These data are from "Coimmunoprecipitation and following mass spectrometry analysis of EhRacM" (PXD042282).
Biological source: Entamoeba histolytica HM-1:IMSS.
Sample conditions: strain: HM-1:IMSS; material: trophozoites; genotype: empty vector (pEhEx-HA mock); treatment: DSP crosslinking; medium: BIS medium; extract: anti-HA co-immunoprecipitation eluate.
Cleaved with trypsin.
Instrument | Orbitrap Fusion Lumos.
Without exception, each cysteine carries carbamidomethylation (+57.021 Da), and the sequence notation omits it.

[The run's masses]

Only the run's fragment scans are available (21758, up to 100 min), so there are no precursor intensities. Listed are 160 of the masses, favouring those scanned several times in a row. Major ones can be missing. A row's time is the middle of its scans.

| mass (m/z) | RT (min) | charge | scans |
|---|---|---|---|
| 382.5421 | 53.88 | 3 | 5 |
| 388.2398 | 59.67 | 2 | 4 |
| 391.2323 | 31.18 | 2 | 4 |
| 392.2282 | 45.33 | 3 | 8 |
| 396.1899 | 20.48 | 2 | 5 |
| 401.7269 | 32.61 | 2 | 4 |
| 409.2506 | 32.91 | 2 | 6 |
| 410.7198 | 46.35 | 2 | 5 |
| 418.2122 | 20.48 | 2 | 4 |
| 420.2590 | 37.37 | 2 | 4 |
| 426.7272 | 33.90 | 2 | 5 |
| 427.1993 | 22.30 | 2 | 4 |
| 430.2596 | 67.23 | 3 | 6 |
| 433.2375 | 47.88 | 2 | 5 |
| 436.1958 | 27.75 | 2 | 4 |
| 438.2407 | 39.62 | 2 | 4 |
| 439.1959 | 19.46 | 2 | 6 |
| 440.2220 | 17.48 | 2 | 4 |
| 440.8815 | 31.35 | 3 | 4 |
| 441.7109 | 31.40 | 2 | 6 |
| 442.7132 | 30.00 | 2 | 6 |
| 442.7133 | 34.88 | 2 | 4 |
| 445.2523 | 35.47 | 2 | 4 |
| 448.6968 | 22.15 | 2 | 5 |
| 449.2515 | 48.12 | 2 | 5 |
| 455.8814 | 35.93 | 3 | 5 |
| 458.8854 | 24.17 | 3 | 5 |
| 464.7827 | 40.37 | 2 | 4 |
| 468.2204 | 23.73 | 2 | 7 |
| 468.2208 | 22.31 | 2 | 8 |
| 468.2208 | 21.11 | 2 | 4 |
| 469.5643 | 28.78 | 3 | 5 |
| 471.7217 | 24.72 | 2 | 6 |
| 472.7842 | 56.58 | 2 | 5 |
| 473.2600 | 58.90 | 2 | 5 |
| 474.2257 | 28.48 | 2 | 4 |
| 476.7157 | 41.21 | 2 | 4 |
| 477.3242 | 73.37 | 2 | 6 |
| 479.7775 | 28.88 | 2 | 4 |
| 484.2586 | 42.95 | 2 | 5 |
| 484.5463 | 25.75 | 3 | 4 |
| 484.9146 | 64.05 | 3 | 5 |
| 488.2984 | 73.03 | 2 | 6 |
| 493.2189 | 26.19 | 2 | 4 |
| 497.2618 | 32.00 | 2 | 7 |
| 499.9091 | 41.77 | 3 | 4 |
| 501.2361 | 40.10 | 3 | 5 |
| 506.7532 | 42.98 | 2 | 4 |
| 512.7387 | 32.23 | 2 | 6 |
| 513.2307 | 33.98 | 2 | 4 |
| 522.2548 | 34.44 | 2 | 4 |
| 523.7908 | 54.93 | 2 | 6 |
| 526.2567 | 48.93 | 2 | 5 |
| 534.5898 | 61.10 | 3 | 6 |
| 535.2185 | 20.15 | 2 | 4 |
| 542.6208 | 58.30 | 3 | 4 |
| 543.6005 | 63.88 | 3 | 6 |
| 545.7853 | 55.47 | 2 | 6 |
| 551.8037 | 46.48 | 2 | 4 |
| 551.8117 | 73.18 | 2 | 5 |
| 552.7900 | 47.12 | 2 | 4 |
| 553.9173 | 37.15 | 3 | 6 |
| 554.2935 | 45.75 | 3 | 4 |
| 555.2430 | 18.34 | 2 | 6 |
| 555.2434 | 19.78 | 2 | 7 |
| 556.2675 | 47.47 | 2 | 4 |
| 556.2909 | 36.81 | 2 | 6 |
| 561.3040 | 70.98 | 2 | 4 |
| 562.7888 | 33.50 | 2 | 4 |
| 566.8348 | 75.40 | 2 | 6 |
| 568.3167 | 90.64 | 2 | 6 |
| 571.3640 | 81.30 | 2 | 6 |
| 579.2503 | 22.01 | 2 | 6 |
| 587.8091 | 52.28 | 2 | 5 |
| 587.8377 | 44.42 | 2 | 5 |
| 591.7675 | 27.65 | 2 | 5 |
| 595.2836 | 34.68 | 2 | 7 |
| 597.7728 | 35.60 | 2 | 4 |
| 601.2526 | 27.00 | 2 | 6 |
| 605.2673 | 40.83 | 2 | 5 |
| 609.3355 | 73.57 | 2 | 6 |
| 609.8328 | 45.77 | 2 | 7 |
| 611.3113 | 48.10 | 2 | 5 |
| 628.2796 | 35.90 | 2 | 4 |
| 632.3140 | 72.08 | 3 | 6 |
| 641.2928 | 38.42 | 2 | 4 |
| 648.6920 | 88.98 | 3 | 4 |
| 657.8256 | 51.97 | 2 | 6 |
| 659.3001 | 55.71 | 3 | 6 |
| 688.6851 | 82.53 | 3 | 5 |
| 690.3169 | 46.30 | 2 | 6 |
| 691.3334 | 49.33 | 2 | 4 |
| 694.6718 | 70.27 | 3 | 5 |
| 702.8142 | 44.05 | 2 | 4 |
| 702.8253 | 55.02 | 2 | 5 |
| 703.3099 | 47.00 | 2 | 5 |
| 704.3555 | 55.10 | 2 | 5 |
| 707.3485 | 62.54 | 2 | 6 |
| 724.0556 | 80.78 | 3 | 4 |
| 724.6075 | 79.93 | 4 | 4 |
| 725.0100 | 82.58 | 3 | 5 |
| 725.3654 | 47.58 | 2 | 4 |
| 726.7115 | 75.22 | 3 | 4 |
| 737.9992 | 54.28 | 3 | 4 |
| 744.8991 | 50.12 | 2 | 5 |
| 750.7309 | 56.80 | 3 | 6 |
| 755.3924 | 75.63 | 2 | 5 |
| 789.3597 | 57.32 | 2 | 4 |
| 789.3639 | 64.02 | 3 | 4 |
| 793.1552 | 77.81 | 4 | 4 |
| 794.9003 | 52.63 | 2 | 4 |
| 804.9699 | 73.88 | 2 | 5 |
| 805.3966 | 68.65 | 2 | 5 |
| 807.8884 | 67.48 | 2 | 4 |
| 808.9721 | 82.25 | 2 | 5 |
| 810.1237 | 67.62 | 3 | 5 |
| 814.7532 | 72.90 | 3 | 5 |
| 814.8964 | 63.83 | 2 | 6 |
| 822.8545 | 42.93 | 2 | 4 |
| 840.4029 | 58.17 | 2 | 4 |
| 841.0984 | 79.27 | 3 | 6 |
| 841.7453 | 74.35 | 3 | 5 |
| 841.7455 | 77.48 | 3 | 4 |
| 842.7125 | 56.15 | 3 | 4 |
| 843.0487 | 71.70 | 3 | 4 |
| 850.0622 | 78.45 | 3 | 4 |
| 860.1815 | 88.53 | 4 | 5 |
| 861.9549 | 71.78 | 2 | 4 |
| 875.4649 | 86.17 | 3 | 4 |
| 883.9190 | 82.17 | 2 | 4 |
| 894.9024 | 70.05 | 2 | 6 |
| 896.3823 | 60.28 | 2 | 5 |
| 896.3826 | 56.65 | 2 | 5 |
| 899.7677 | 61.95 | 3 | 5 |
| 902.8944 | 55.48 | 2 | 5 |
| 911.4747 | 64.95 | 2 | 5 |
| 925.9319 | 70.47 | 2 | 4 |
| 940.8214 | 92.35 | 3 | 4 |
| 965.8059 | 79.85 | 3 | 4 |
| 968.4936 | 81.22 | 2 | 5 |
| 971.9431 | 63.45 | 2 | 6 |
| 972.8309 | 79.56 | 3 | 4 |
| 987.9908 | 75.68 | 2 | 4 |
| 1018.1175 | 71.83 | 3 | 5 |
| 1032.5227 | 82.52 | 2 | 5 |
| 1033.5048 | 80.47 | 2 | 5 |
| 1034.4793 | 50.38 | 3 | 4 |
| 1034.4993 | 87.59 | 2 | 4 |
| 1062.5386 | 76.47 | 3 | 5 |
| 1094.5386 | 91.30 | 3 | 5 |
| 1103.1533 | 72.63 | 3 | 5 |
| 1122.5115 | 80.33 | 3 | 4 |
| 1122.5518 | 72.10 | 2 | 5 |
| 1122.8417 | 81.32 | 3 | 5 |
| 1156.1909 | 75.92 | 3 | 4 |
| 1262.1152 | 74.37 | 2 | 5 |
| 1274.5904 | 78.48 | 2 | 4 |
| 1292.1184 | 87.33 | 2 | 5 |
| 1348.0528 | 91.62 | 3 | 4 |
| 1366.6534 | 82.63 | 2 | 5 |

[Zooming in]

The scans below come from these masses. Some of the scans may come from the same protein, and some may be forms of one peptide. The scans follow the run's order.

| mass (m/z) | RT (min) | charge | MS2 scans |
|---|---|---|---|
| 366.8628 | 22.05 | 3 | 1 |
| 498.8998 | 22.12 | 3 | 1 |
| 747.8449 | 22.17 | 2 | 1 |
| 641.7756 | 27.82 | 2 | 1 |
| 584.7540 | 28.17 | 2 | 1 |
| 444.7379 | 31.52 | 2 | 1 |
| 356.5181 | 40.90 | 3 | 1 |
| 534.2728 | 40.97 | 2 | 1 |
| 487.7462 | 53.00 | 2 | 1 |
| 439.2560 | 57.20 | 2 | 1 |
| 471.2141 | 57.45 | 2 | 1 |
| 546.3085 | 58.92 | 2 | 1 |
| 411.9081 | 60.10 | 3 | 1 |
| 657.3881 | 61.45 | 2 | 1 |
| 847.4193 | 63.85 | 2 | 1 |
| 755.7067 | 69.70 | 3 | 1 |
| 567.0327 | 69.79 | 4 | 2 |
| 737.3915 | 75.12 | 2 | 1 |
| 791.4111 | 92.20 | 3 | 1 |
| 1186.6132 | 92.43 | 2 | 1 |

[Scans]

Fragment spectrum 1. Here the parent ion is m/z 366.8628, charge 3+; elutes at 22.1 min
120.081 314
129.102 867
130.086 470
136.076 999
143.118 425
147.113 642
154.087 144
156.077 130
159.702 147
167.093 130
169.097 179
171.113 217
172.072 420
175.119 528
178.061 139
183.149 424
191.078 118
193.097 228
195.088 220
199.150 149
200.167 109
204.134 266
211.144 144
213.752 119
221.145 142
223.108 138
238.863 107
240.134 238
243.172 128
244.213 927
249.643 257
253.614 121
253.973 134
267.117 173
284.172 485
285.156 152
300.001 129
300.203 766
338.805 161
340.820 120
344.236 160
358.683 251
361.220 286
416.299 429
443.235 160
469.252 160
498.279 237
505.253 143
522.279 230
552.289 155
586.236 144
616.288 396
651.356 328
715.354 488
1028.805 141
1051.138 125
Labelled peaks:
ion	m/z
y1 +K	147.113
y2 +H	284.172
y4 +NA	469.252
y5 +M(ox)	616.288
y6 +V	715.354
y8++ +GI	443.235
y1-H2O	129.102
y1-NH3	130.086
y5-CH4SO	552.289
y6-CH4SO	651.356
Assignment: VNGIVM(ox)NAHK
Confidence: almost certain
From: Proteasome regulatory subunit, putative (EHI_054230, C4M6T7)

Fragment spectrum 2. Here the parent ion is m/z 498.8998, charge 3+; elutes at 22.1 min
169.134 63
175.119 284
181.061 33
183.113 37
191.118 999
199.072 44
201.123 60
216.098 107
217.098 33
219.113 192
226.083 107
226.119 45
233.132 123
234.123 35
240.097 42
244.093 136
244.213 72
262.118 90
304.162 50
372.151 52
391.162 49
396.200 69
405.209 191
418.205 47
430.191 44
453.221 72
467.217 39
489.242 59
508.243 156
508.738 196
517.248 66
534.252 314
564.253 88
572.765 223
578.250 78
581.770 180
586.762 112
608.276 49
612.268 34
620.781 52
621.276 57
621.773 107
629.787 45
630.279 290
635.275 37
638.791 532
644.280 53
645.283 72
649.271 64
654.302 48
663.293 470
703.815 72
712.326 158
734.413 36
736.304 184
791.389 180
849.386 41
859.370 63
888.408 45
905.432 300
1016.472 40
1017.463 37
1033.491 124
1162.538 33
Labelled peaks:
ion	m/z
y1 +R	175.119
y2 +E	304.162
y3 +T	405.209
y4 +E	534.252
y5 +E	663.293
y6 +K	791.389
y6++	396.200
y7 +N	905.432
y7++	453.221
y8 +Q	1033.491
y8++	517.248
y9 +E	1162.538
y9++	581.770
y10++ +N	638.791
y11++ +F	712.326
b2 +AF	219.113
y5-H2O	645.283
y7-NH3	888.408
y8-NH3	1016.472
y8-H2O++	508.243
y8-NH3++	508.738
y9-H2O++	572.765
y10-H2O++	629.787
y10-NH3++	630.279
y11-NH3++	703.815
a2	191.118
NE-CO internal	216.098
NE-H2O internal	226.083
FN-CO internal	234.123
NE internal	244.093
FN internal	262.118
NEQ internal	372.151
FNE internal	391.162
Assignment: AFNEQNKEETER
Confidence: almost certain
From: Proteasome regulatory subunit, putative (EHI_054230, C4M6T7)

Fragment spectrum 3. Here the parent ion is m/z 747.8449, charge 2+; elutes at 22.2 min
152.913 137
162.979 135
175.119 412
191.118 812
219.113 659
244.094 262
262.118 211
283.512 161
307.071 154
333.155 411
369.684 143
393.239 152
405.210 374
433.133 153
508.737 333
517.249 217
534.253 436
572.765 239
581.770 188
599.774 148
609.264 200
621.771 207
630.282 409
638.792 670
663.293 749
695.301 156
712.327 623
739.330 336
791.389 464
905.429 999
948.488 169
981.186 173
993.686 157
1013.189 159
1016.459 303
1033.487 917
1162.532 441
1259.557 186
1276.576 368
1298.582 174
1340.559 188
The same neutral mass as scan 2, at another charge and at about the same time. Shared peaks include that scan's y6, y7, y8, y8++, y9, y9++, y10++ and y11++.
Labelled peaks:
ion	m/z
y1 +R	175.119
y3 +TE	405.210
y4 +E	534.253
y5 +E	663.293
y6 +K	791.389
y7 +N	905.429
y8 +Q	1033.487
y8++	517.249
y9 +E	1162.532
y9++	581.770
y10 +N	1276.576
y10++	638.792
y11++ +F	712.327
b2 +AF	219.113
b3 +N	333.155
y8-NH3	1016.459
y8-NH3++	508.737
y9-H2O++	572.765
y10-NH3	1259.557
y10-NH3++	630.282
a2	191.118
p-NH3++	739.330
NE internal	244.094
FN internal	262.118
Assignment: AFNEQNKEETER
Confidence: almost certain
From: Proteasome regulatory subunit, putative (EHI_054230, C4M6T7)

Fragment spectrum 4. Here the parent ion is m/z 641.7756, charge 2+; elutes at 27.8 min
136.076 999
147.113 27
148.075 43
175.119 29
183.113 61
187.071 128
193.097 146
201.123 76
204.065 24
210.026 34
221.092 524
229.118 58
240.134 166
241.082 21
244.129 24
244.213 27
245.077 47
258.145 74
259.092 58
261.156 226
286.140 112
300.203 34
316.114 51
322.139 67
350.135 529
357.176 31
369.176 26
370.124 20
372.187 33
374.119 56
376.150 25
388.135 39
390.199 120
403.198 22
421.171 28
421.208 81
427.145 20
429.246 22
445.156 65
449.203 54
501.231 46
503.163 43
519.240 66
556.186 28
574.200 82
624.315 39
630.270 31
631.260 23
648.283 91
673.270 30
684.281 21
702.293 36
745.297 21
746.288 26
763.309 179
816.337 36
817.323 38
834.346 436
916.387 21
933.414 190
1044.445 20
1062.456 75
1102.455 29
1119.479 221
Labelled peaks:
ion	m/z
y2 +KN	261.156
y3 +E	390.199
y4 +E	519.240
y5 +E	648.283
y6 +D	763.309
y7 +A	834.346
y8 +V	933.414
y9 +E	1062.456
y10 +G	1119.479
b2 +YG	221.092
b3 +E	350.135
b4 +V	449.203
y2-NH3	244.129
y3-H2O	372.187
y4-H2O	501.231
y5-H2O	630.270
y5-NH3	631.260
y6-H2O	745.297
y7-H2O	816.337
y7-NH3	817.323
y8-NH3	916.387
y9-H2O	1044.445
y10-NH3	1102.455
a2	193.097
a3	322.139
a4	421.208
GE internal	187.071
EV-CO internal	201.123
EV internal	229.118
EK-H2O internal	240.134
EE-H2O internal	241.082
DE internal	245.077
EK internal	258.145
EE internal	259.092
GEV internal	286.140
ADE internal	316.114
GEVA internal	357.176
EEE-H2O internal	370.124
DEE internal	374.119
EEE internal	388.135
ADEE internal	445.156
DEEE internal	503.163
imm(Y)	136.076
Assignment: YGEVADEEEKN
Confidence: almost certain
From: Nuclease domain containing protein (EHI_101240, C4M8B5)

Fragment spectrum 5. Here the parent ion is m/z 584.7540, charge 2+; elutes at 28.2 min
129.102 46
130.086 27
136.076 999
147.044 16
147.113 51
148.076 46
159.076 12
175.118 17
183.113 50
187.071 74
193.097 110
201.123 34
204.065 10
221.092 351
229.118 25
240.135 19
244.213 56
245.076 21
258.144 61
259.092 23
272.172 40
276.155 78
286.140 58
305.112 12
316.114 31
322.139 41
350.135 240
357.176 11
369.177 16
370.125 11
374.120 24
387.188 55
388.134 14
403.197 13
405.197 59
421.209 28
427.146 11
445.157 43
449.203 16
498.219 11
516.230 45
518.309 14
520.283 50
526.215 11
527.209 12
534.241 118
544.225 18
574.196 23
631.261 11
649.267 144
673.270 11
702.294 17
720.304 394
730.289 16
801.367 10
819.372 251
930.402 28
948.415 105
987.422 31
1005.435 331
Relative to scan 4, the neutral mass is about 114.04 Da lighter. Shared peaks include scan 4's b2, b3 and b4. Moved by the same mass: scan 4's y2 to 147.113 (y1 here), y3 to 276.155 (y2 here), y4 to 405.197 (y3 here), y5 to 534.241 (y4 here), y6 to 649.267 (y5 here).
Labelled peaks:
ion	m/z
y1 +K	147.113
y2 +E	276.155
y3 +E	405.197
y4 +E	534.241
y5 +D	649.267
y6 +A	720.304
y7 +V	819.372
y8 +E	948.415
y9 +G	1005.435
b2 +YG	221.092
b3 +E	350.135
b4 +V	449.203
y1-H2O	129.102
y1-NH3	130.086
y2-H2O	258.144
y3-H2O	387.188
y4-H2O	516.230
y5-H2O	631.261
y6-H2O	702.294
y7-H2O	801.367
y8-H2O	930.402
y9-H2O	987.422
a2	193.097
a3	322.139
a4	421.209
GE-CO internal	159.076
GE internal	187.071
EV-CO internal	201.123
EV internal	229.118
DE internal	245.076
EE internal	259.092
GEV internal	286.140
ADE internal	316.114
GEVA internal	357.176
EEE-H2O internal	370.125
DEE internal	374.120
EEE internal	388.134
ADEE internal	445.157
imm(Y)	136.076
Assignment: YGEVADEEEK
Confidence: almost certain
From: Nuclease domain containing protein (EHI_101240, C4M8B5)

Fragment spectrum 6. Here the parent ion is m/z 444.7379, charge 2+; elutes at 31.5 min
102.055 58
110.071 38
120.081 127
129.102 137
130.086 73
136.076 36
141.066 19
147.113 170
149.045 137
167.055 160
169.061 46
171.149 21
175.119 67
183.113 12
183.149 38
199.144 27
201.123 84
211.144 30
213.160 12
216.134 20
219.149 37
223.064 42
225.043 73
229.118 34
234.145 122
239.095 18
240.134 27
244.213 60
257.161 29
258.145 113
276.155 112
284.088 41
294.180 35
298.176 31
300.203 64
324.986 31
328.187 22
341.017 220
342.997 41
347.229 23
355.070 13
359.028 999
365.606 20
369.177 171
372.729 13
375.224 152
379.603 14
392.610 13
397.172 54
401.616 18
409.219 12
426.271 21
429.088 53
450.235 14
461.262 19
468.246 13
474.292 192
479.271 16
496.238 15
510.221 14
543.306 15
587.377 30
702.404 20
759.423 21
Labelled peaks:
ion	m/z
y1 +K	147.113
y2 +E	276.155
y3 +V	375.224
y4 +V	474.292
y5 +I	587.377
y6 +D	702.404
y7 +G	759.423
y1-H2O	129.102
y1-NH3	130.086
y2-H2O	258.145
b2-H2O	169.061
b3-H2O	284.088
b4-H2O	397.172
b5-H2O	496.238
a1	102.055
DIV internal	328.187
Assignment: EGDIVVEK
Confidence: almost certain
From: Proteasome regulatory subunit, putative (EHI_054230, C4M6T7)

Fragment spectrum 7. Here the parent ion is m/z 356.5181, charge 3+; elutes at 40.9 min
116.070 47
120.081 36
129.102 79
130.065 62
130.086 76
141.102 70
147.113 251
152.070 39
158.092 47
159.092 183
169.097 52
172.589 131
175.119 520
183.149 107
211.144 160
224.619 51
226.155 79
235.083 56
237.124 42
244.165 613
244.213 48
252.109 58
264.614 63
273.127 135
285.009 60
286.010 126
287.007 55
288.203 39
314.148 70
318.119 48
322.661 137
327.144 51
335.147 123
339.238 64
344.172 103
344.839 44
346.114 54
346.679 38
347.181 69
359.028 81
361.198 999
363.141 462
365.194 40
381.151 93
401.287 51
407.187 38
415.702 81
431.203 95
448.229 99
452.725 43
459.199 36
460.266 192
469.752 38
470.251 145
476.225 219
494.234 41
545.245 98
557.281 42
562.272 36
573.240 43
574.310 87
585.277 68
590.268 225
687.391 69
Labelled peaks:
ion	m/z
y1 +R	175.119
y2 +W	361.198
y3 +V	460.266
y4 +N	574.310
y5 +L	687.391
y7++ +NH	469.752
b3 +ENH	381.151
b4 +L	494.234
y1-NH3	158.092
y2-NH3	344.172
y2-NH3++	172.589
y4-NH3	557.281
b3-H2O	363.141
b4-H2O	476.225
b5-H2O	590.268
NH internal	252.109
NHL internal	365.194
imm(W)	159.092
Assignment: ENHLNVWR
Confidence: almost certain
From: Nuclease domain containing protein (EHI_101240, C4M8B5)

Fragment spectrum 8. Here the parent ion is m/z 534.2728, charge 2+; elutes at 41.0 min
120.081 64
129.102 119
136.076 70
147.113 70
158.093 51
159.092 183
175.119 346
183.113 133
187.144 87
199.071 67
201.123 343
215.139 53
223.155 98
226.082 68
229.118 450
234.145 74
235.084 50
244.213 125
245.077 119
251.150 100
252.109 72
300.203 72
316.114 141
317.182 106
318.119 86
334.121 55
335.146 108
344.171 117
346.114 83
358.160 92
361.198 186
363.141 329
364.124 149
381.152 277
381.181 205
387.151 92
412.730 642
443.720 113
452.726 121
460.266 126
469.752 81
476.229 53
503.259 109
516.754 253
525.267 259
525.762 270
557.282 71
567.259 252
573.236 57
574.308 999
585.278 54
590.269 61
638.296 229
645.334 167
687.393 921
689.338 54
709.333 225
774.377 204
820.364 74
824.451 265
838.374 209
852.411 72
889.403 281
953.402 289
The same neutral mass as scan 7, at another charge and at about the same time. Shared peaks include that scan's b3, y1, y2, y3, y4, y5 and y7++.
Labelled peaks:
ion	m/z
y1 +R	175.119
y2 +W	361.198
y3 +V	460.266
y4 +N	574.308
y5 +L	687.393
y6 +H	824.451
y6++	412.730
y7++ +N	469.752
b3 +ENH	381.152
y1-NH3	158.093
y2-NH3	344.171
y4-NH3	557.282
b2-H2O	226.082
b3-H2O	363.141
b3-NH3	364.124
b4-H2O	476.229
b5-H2O	590.269
b6-H2O	689.338
p-H2O++	525.267
p-NH3++	525.762
HL-CO internal	223.155
HL internal	251.150
NH internal	252.109
imm(W)	159.092
Assignment: ENHLNVWR
Confidence: almost certain
From: Nuclease domain containing protein (EHI_101240, C4M8B5)

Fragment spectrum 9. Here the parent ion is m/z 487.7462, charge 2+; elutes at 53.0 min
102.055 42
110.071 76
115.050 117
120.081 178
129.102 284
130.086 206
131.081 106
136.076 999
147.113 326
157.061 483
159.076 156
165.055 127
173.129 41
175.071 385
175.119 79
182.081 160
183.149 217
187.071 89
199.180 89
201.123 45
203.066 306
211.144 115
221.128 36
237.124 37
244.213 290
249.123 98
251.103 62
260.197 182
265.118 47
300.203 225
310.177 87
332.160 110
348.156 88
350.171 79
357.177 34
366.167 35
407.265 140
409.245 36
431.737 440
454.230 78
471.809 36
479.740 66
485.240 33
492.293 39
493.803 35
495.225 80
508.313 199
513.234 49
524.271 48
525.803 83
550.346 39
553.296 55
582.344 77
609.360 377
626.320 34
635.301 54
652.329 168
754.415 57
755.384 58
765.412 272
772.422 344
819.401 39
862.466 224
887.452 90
Labelled peaks:
ion	m/z
y1 +K	147.113
y2 +I	260.197
y3 +F	407.265
y4 +T	508.313
y5 +T	609.360
y6 +Y	772.422
y7 +D	887.452
b2 +SD	203.066
y1-H2O	129.102
y1-NH3	130.086
y6-H2O	754.415
a2	175.071
TF-CO internal	221.128
YT-CO internal	237.124
TF internal	249.123
YT internal	265.118
TTF-H2O internal	332.160
YTT-H2O internal	348.156
TTF internal	350.171
YTT internal	366.167
YTTF internal	513.234
imm(F)	120.081
imm(Y)	136.076
Assignment: SDYTTFIK
Confidence: almost certain
From: Proteasome regulatory subunit, putative (EHI_054230, C4M6T7)

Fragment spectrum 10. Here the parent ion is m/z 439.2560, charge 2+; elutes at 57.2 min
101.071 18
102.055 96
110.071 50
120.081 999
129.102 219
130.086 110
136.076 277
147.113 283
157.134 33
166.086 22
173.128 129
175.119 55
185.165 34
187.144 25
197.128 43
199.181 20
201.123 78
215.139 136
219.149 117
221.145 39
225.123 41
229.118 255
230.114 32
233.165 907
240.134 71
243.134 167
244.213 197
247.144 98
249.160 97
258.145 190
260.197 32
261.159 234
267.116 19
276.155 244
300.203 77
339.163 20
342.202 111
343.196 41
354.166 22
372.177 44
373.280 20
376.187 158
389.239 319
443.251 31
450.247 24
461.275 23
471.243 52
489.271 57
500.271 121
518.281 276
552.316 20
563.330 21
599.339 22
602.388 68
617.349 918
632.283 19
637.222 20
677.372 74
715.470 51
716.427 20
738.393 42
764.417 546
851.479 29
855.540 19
Labelled peaks:
ion	m/z
y1 +K	147.113
y2 +E	276.155
y3 +L	389.239
y4 +E	518.281
y5 +V	617.349
y6 +F	764.417
b2 +LF	261.159
b4 +VE	489.271
y1-H2O	129.102
y1-NH3	130.086
y2-H2O	258.145
y4-H2O	500.271
y5-H2O	599.339
a2	233.165
a4	461.275
VE-CO internal	201.123
EL-CO internal	215.139
FV-CO internal	219.149
EL-H2O internal	225.123
VE internal	229.118
EL internal	243.134
FV internal	247.144
VEL internal	342.202
ELE-H2O internal	354.166
ELE internal	372.177
FVE internal	376.187
VELE internal	471.243
imm(E)	102.055
imm(F)	120.081
Assignment: LFVELEK
Confidence: almost certain
From: Proteasome regulatory subunit, putative (EHI_054230, C4M6T7)

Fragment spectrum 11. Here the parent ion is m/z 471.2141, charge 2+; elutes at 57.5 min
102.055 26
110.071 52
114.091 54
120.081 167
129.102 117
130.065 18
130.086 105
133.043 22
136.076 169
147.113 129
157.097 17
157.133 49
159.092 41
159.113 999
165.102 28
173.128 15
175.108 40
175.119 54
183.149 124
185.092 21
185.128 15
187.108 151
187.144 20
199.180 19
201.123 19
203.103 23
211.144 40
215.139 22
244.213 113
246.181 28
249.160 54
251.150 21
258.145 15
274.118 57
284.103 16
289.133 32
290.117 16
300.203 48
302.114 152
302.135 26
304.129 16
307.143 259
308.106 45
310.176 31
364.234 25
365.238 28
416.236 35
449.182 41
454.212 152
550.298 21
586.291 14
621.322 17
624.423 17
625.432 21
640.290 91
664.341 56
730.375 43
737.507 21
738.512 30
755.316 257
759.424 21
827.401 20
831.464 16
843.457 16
Labelled peaks:
ion	m/z
y1 +K	147.113
y2 +C	307.143
y3 +F	454.212
y4 +W	640.290
y5 +D	755.316
b2 +SV	187.108
b3 +D	302.135
y1-H2O	129.102
y1-NH3	130.086
y2-H2O	289.133
y2-NH3	290.117
a2	159.113
DW-CO internal	274.118
DW internal	302.114
FC internal	308.106
DWF internal	449.182
imm(F)	120.081
imm(C(cam))	133.043
imm(W)	159.092
Assignment: SVDWFCK
Confidence: almost certain
From: Proteasome regulatory subunit, putative (EHI_054230, C4M6T7)

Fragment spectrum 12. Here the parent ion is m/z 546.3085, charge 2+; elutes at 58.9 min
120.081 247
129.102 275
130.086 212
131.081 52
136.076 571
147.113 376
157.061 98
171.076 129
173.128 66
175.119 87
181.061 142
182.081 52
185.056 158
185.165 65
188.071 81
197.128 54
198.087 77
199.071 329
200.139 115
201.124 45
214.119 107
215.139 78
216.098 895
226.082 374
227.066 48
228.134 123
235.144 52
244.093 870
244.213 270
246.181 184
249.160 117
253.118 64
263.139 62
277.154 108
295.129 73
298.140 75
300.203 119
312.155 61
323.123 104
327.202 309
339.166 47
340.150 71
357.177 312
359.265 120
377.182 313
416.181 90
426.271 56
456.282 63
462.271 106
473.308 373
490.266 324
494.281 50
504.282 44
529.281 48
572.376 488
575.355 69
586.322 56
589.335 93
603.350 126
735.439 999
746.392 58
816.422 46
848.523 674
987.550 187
Labelled peaks:
ion	m/z
y1 +K	147.113
y2 +V	246.181
y3 +L	359.265
y4 +N	473.308
y5 +V	572.376
y6 +Y	735.439
y7 +L	848.523
b2 +NE	244.093
b3 +L	357.177
y1-H2O	129.102
y1-NH3	130.086
y4-NH3	456.282
b2-H2O	226.082
b2-NH3	227.066
b3-H2O	339.166
b3-NH3	340.150
a2	216.098
NL-CO internal	200.139
VN internal	214.119
NL internal	228.134
YV-CO internal	235.144
LY-CO internal	249.160
YV internal	263.139
LY internal	277.154
VNL internal	327.202
YVN internal	377.182
VNLV internal	426.271
LYVN internal	490.266
imm(Y)	136.076
Assignment: NELYVNLVK
Confidence: almost certain
From: Proteasome regulatory subunit, putative (EHI_054230, C4M6T7)

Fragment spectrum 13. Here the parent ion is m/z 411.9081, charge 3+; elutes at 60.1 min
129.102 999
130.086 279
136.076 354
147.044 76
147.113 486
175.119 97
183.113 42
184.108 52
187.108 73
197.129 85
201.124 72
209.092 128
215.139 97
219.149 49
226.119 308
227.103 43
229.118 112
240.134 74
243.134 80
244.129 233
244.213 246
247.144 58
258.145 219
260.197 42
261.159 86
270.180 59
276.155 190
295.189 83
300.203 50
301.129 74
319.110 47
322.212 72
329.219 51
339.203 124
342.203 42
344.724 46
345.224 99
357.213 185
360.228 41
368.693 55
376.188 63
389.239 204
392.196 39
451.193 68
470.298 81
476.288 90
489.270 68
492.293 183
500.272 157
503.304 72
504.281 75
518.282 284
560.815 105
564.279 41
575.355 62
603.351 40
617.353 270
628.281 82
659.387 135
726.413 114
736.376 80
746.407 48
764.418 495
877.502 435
Relative to scan 10, the neutral mass is about 356.21 Da heavier. Recurring here: scan 10's y1, y2, y3, y4, y5 and y6.
Labelled peaks:
ion	m/z
y1 +K	147.113
y2 +E	276.155
y3 +L	389.239
y4 +E	518.282
y5 +V	617.353
y6 +F	764.418
y7 +L	877.502
y8++ +K	503.304
y9++ +D	560.815
b2 +ID	229.118
b3 +K	357.213
b4 +L	470.298
y1-H2O	129.102
y1-NH3	130.086
y2-H2O	258.145
y4-H2O	500.272
y6-H2O	746.407
b3-H2O	339.203
a2	201.124
a3	329.219
EL-CO internal	215.139
FV-CO internal	219.149
EL internal	243.134
DK internal	244.129
FV internal	247.144
LF internal	261.159
VEL internal	342.203
LFV internal	360.228
FVE internal	376.188
LFVE internal	489.270
DKLF internal	504.281
Assignment: IDKLFVELEK
Confidence: almost certain
From: Proteasome regulatory subunit, putative (EHI_054230, C4M6T7)

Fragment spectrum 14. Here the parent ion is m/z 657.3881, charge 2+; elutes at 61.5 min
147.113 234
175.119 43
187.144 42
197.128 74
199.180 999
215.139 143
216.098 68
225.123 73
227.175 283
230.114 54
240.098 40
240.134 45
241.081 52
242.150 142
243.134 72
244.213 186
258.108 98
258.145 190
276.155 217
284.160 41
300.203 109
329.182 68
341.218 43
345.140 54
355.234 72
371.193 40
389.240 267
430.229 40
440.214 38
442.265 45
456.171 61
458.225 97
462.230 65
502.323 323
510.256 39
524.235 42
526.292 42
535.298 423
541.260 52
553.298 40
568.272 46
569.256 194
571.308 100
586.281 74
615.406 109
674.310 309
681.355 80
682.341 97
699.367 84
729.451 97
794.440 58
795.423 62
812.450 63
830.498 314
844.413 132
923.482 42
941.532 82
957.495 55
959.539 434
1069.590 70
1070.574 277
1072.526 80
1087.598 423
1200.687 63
Labelled peaks:
ion	m/z
y1 +K	147.113
y2 +E	276.155
y3 +I	389.240
y4 +L	502.323
y5 +I	615.406
y6 +N	729.451
y7 +T	830.498
y8 +E	959.539
y9 +Q	1087.598
y10 +L	1200.687
b2 +LL	227.175
b3 +Q	355.234
b6 +ETN	699.367
b7 +I	812.450
y2-H2O	258.145
y8-H2O	941.532
y9-H2O	1069.590
y9-NH3	1070.574
y9-H2O++	535.298
b6-H2O	681.355
b6-NH3	682.341
b7-H2O	794.440
b7-NH3	795.423
a2	199.180
TN internal	216.098
QE-CO internal	230.114
QE-H2O internal	240.098
LQ internal	242.150
QE internal	258.108
TNI internal	329.182
NIL internal	341.218
ETN internal	345.140
LQE internal	371.193
TNIL internal	442.265
ETNI internal	458.225
Assignment: LLQETNILIEK
Confidence: almost certain
From: Proteasome regulatory subunit, putative (EHI_054230, C4M6T7)
Another precursor seems to contribute: EIDLGIPDTEGR, 2+, precursor 657.83. Ions: y1 175.119, b2 243.134, y4 462.230, y6 674.310, y8 844.413, y9 957.495, y10 1072.526

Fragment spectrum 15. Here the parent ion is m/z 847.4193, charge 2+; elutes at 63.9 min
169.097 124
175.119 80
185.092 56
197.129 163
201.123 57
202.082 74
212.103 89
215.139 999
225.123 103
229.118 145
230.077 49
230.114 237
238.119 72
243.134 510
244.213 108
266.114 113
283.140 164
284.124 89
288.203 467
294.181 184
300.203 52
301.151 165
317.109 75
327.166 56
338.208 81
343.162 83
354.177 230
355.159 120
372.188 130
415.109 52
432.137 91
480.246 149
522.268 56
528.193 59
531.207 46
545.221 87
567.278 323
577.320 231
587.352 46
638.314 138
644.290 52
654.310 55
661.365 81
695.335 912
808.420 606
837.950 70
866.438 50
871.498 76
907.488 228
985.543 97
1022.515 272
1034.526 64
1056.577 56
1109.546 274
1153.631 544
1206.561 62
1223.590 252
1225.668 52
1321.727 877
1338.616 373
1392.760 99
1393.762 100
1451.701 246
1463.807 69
Labelled peaks:
ion	m/z
y2 +FK	294.181
y4 +GE	480.246
y5 +S	567.278
y6 +A	638.314
y7 +G	695.335
y8 +I	808.420
y9 +V	907.488
y10 +D	1022.515
y11 +S	1109.546
y12 +N	1223.590
y13 +D	1338.616
y14 +L	1451.701
b2 +EI	243.134
y12-NH3	1206.561
b2-H2O	225.123
b3-H2O	338.208
b6-H2O	654.310
a2	215.139
LD-CO internal	201.123
NS internal	202.082
LD internal	229.118
DN internal	230.077
DNS internal	317.109
LDN internal	343.162
DNSD internal	432.137
Assignment: EILDNSDVIGASGEFK
Confidence: almost certain
From: Proteasome regulatory subunit, putative (EHI_054230, C4M6T7)
Another precursor seems to contribute: QTAAPAPANGNLLADIR, 2+, precursor 846.96. Ions: y1 175.119, b2 230.114, y2 288.203, b3 301.151, b4 372.188, y5 587.352, y8 871.498, y9 985.543, y10 1056.577, y11 1153.631, y13 1321.727, y14 1392.760

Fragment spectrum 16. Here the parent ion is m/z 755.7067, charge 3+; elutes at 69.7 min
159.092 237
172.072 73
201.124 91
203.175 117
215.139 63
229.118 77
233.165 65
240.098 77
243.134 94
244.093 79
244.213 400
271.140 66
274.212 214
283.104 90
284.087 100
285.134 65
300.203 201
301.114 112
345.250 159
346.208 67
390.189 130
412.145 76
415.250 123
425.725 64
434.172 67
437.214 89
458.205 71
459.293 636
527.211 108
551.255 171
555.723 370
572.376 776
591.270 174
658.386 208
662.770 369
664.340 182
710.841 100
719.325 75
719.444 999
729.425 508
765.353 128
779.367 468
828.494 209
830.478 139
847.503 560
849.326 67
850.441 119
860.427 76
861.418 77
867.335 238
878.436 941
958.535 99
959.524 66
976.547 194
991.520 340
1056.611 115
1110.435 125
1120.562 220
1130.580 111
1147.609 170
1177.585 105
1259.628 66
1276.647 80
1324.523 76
Labelled peaks:
ion	m/z
y3 +QAK	346.208
y4 +L	459.293
y6 +AQ	658.386
y7 +A	729.425
y8 +V	828.494
y10 +DL	1056.611
b2 +HF	285.134
b7	867.335
b7++	434.172
b8++ +W	527.211
b9 +G	1110.435
b9++	555.723
b11 +VD	1324.523
b11++	662.770
y2-NH3	201.124
b7-H2O	849.326
AAQ internal	271.140
WGVD internal	458.205
imm(W)	159.092
Assignment: HFHDNSEWGVDLVAAQLQAK
Confidence: almost certain
From: Nuclease domain containing protein (EHI_101240, C4M8B5)

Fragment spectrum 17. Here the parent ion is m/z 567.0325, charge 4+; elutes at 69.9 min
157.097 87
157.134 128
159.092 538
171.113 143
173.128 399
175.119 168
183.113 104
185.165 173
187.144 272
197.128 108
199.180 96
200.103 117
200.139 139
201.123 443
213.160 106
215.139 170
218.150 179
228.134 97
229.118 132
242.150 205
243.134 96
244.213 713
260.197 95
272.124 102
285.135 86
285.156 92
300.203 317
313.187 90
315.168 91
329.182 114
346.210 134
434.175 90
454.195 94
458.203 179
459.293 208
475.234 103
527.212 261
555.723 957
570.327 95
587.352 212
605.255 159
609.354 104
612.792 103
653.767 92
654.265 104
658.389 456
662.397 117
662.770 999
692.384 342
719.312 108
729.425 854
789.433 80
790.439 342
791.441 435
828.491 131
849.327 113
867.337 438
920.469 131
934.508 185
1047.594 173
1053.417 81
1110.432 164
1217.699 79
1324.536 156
The same neutral mass as scan 16, at another charge and at about the same time. Recurring here: scan 16's b9++, b11, b11++, y3, y4, y6, y7 and y8.
Labelled peaks:
ion	m/z
y2 +AK	218.150
y3 +Q	346.210
y4 +L	459.293
y5 +Q	587.352
y6 +A	658.389
y7 +A	729.425
y8 +V	828.491
b2 +HF	285.135
b7	867.337
b7++	434.175
b8 +W	1053.417
b8++	527.212
b9 +G	1110.432
b9++	555.723
b10++ +V	605.255
b11 +D	1324.536
b11++	662.770
b12++ +L	719.312
y2-H2O	200.139
y2-NH3	201.123
y3-NH3	329.182
y5-NH3	570.327
b7-H2O	849.327
b11-H2O++	653.767
GV internal	157.097
VA internal	171.113
LV-CO internal	185.165
AQ internal	200.103
LV internal	213.160
DL internal	229.118
QL internal	242.150
GVD internal	272.124
AQL internal	313.187
WGVD internal	458.203
imm(W)	159.092
b11-H2O++ iso1	654.265
Assignment: HFHDNSEWGVDLVAAQLQAK
Confidence: almost certain
From: Nuclease domain containing protein (EHI_101240, C4M8B5)

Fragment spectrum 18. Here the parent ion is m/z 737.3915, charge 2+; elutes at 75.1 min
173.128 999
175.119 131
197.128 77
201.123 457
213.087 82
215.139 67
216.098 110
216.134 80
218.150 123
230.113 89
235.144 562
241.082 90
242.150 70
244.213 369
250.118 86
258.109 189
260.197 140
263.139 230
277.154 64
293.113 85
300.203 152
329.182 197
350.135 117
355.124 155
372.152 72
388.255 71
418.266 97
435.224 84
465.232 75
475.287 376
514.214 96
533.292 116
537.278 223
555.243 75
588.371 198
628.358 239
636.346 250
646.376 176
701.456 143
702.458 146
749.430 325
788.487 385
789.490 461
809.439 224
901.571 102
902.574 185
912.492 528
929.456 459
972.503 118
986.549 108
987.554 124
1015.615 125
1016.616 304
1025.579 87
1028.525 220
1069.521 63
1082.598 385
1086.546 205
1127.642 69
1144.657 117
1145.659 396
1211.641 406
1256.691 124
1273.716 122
Labelled peaks:
ion	m/z
y1 +R	175.119
y4 +TFN	537.278
y5 +V	636.346
y6 +L	749.430
y7 +Y	912.492
y8 +L	1025.579
y9 +G	1082.598
y10 +E	1211.641
b2 +VY	263.139
y9-NH3++	533.292
a2	235.144
YEG internal	350.135
Assignment: VYEGLYLVTFNR
Confidence: almost certain
From: Proteasome regulatory subunit, putative (EHI_054230, C4M6T7)
Another precursor seems to contribute: SLQENLSLLSQLK, 2+, precursor 736.92. Ions: b2 201.123, y2 260.197, b3 329.182, y3 388.255, y4 475.287, y5 588.371, y6 701.456, y7 788.487, y8 901.571, y9 1015.615, y10 1144.657

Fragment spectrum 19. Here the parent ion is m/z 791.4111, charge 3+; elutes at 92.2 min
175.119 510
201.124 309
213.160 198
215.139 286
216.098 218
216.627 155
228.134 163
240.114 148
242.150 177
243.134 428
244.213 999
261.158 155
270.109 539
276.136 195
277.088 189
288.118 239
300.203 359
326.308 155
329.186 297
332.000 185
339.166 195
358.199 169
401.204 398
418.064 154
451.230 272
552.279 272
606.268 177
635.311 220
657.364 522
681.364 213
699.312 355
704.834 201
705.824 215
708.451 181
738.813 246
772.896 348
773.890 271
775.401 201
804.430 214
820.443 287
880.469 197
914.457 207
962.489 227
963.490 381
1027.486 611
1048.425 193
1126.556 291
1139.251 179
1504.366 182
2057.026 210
Labelled peaks:
ion	m/z
y1 +R	175.119
y3 +FE	451.230
y4 +T	552.279
y5 +M(ox)	699.312
y8 +NTL	1027.486
y9 +V	1126.556
b3 +ASE	288.118
b4 +L	401.204
y5-CH4SO	635.311
y8-CH4SO	963.490
b3-H2O	270.109
Assignment: ASELLVGSIGTFAVNTLM(ox)TFER
Confidence: highly likely
From: Proteasome regulatory subunit, putative (EHI_054230, C4M6T7)

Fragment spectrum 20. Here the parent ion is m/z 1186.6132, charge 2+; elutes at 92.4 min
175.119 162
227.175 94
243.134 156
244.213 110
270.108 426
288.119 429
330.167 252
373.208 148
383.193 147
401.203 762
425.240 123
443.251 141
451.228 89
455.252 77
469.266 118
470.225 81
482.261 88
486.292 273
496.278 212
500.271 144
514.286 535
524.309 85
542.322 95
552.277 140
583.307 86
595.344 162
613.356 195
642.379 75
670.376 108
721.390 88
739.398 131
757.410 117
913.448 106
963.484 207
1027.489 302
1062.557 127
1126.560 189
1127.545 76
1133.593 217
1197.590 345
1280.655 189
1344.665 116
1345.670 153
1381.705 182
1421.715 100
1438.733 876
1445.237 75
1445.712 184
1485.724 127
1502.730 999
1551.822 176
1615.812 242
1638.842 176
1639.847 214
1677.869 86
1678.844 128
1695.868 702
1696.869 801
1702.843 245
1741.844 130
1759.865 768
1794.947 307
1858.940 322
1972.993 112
The same neutral mass as scan 19, in a different charge state and at about the same time. Shared peaks include scan 19's b3, b4, y1, y3, y4, y8 and y9.
Labelled peaks:
ion	m/z
y1 +R	175.119
y3 +FE	451.228
y4 +T	552.277
y7 +TLM(ox)	913.448
y8 +N	1027.489
y9 +V	1126.560
y10 +A	1197.590
y11 +F	1344.665
y12 +T	1445.712
y13 +G	1502.730
y14 +I	1615.812
y15 +S	1702.843
y16 +G	1759.865
y17 +V	1858.940
b3 +ASE	288.119
b4 +L	401.203
b5 +L	514.286
b6 +V	613.356
b7 +G	670.376
b8 +S	757.410
y8-CH4SO	963.484
y9-CH4SO	1062.557
y10-CH4SO	1133.593
y11-CH4SO	1280.655
y12-CH4SO	1381.705
y13-CH4SO	1438.733
y14-CH4SO	1551.822
y15-CH4SO	1638.842
y16-CH4SO	1695.868
y16-H2O	1741.844
y17-CH4SO	1794.947
b3-H2O	270.108
b4-H2O	383.193
b5-H2O	496.278
b6-H2O	595.344
b8-H2O	739.398
a4	373.208
a5	486.292
a7	642.379
LL internal	227.175
EL internal	243.134
SEL internal	330.167
SELL internal	443.251
y11 iso1	1345.670
y15-CH4SO iso1	1639.847
y16-CH4SO iso1	1696.869
Assignment: ASELLVGSIGTFAVNTLM(ox)TFER
Confidence: almost certain
From: Proteasome regulatory subunit, putative (EHI_054230, C4M6T7)

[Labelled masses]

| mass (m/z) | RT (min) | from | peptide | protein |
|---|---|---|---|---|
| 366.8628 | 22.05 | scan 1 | VNGIVM(ox)NAHK | Proteasome regulatory subunit, putative (C4M6T7) |
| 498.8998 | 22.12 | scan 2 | AFNEQNKEETER | Proteasome regulatory subunit, putative (C4M6T7) |
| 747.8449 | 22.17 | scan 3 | AFNEQNKEETER | Proteasome regulatory subunit, putative (C4M6T7) |
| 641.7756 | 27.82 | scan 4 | YGEVADEEEKN | Nuclease domain containing protein (C4M8B5) |
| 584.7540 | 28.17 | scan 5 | YGEVADEEEK | Nuclease domain containing protein (C4M8B5) |
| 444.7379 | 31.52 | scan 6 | EGDIVVEK | Proteasome regulatory subunit, putative (C4M6T7) |
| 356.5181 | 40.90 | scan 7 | ENHLNVWR | Nuclease domain containing protein (C4M8B5) |
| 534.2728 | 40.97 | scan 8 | ENHLNVWR | Nuclease domain containing protein (C4M8B5) |
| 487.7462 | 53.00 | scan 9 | SDYTTFIK | Proteasome regulatory subunit, putative (C4M6T7) |
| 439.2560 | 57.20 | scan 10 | LFVELEK | Proteasome regulatory subunit, putative (C4M6T7) |
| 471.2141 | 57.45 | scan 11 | SVDWFCK | Proteasome regulatory subunit, putative (C4M6T7) |
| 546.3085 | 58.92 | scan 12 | NELYVNLVK | Proteasome regulatory subunit, putative (C4M6T7) |
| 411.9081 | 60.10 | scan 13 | IDKLFVELEK | Proteasome regulatory subunit, putative (C4M6T7) |
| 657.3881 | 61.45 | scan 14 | LLQETNILIEK | Proteasome regulatory subunit, putative (C4M6T7) |
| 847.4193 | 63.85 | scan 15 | EILDNSDVIGASGEFK | Proteasome regulatory subunit, putative (C4M6T7) |
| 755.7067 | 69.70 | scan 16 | HFHDNSEWGVDLVAAQLQAK | Nuclease domain containing protein (C4M8B5) |
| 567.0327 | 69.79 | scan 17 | HFHDNSEWGVDLVAAQLQAK | Nuclease domain containing protein (C4M8B5) |
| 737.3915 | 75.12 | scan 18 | VYEGLYLVTFNR | Proteasome regulatory subunit, putative (C4M6T7) |
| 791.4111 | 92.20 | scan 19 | ASELLVGSIGTFAVNTLM(ox)TFER | Proteasome regulatory subunit, putative (C4M6T7) |
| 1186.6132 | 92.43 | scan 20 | ASELLVGSIGTFAVNTLM(ox)TFER | Proteasome regulatory subunit, putative (C4M6T7) |

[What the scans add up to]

- Scans 1, 2, 3, 6, 9, 10, 11, 12, 13, 14, 15, 18, 19 and 20: 12 peptides of Proteasome regulatory subunit, putative (EHI_054230, C4M6T7). These scans cover residues 25-57, 69-80, 85-106, 127-142, 154-161, 179-185, 238-247 and 251-267 of its 276 residues.
- Scans 4, 5, 7, 8, 16 and 17: 4 peptides of Nuclease domain containing protein (EHI_101240, C4M8B5). These scans cover residues 805-843 of its 843 residues.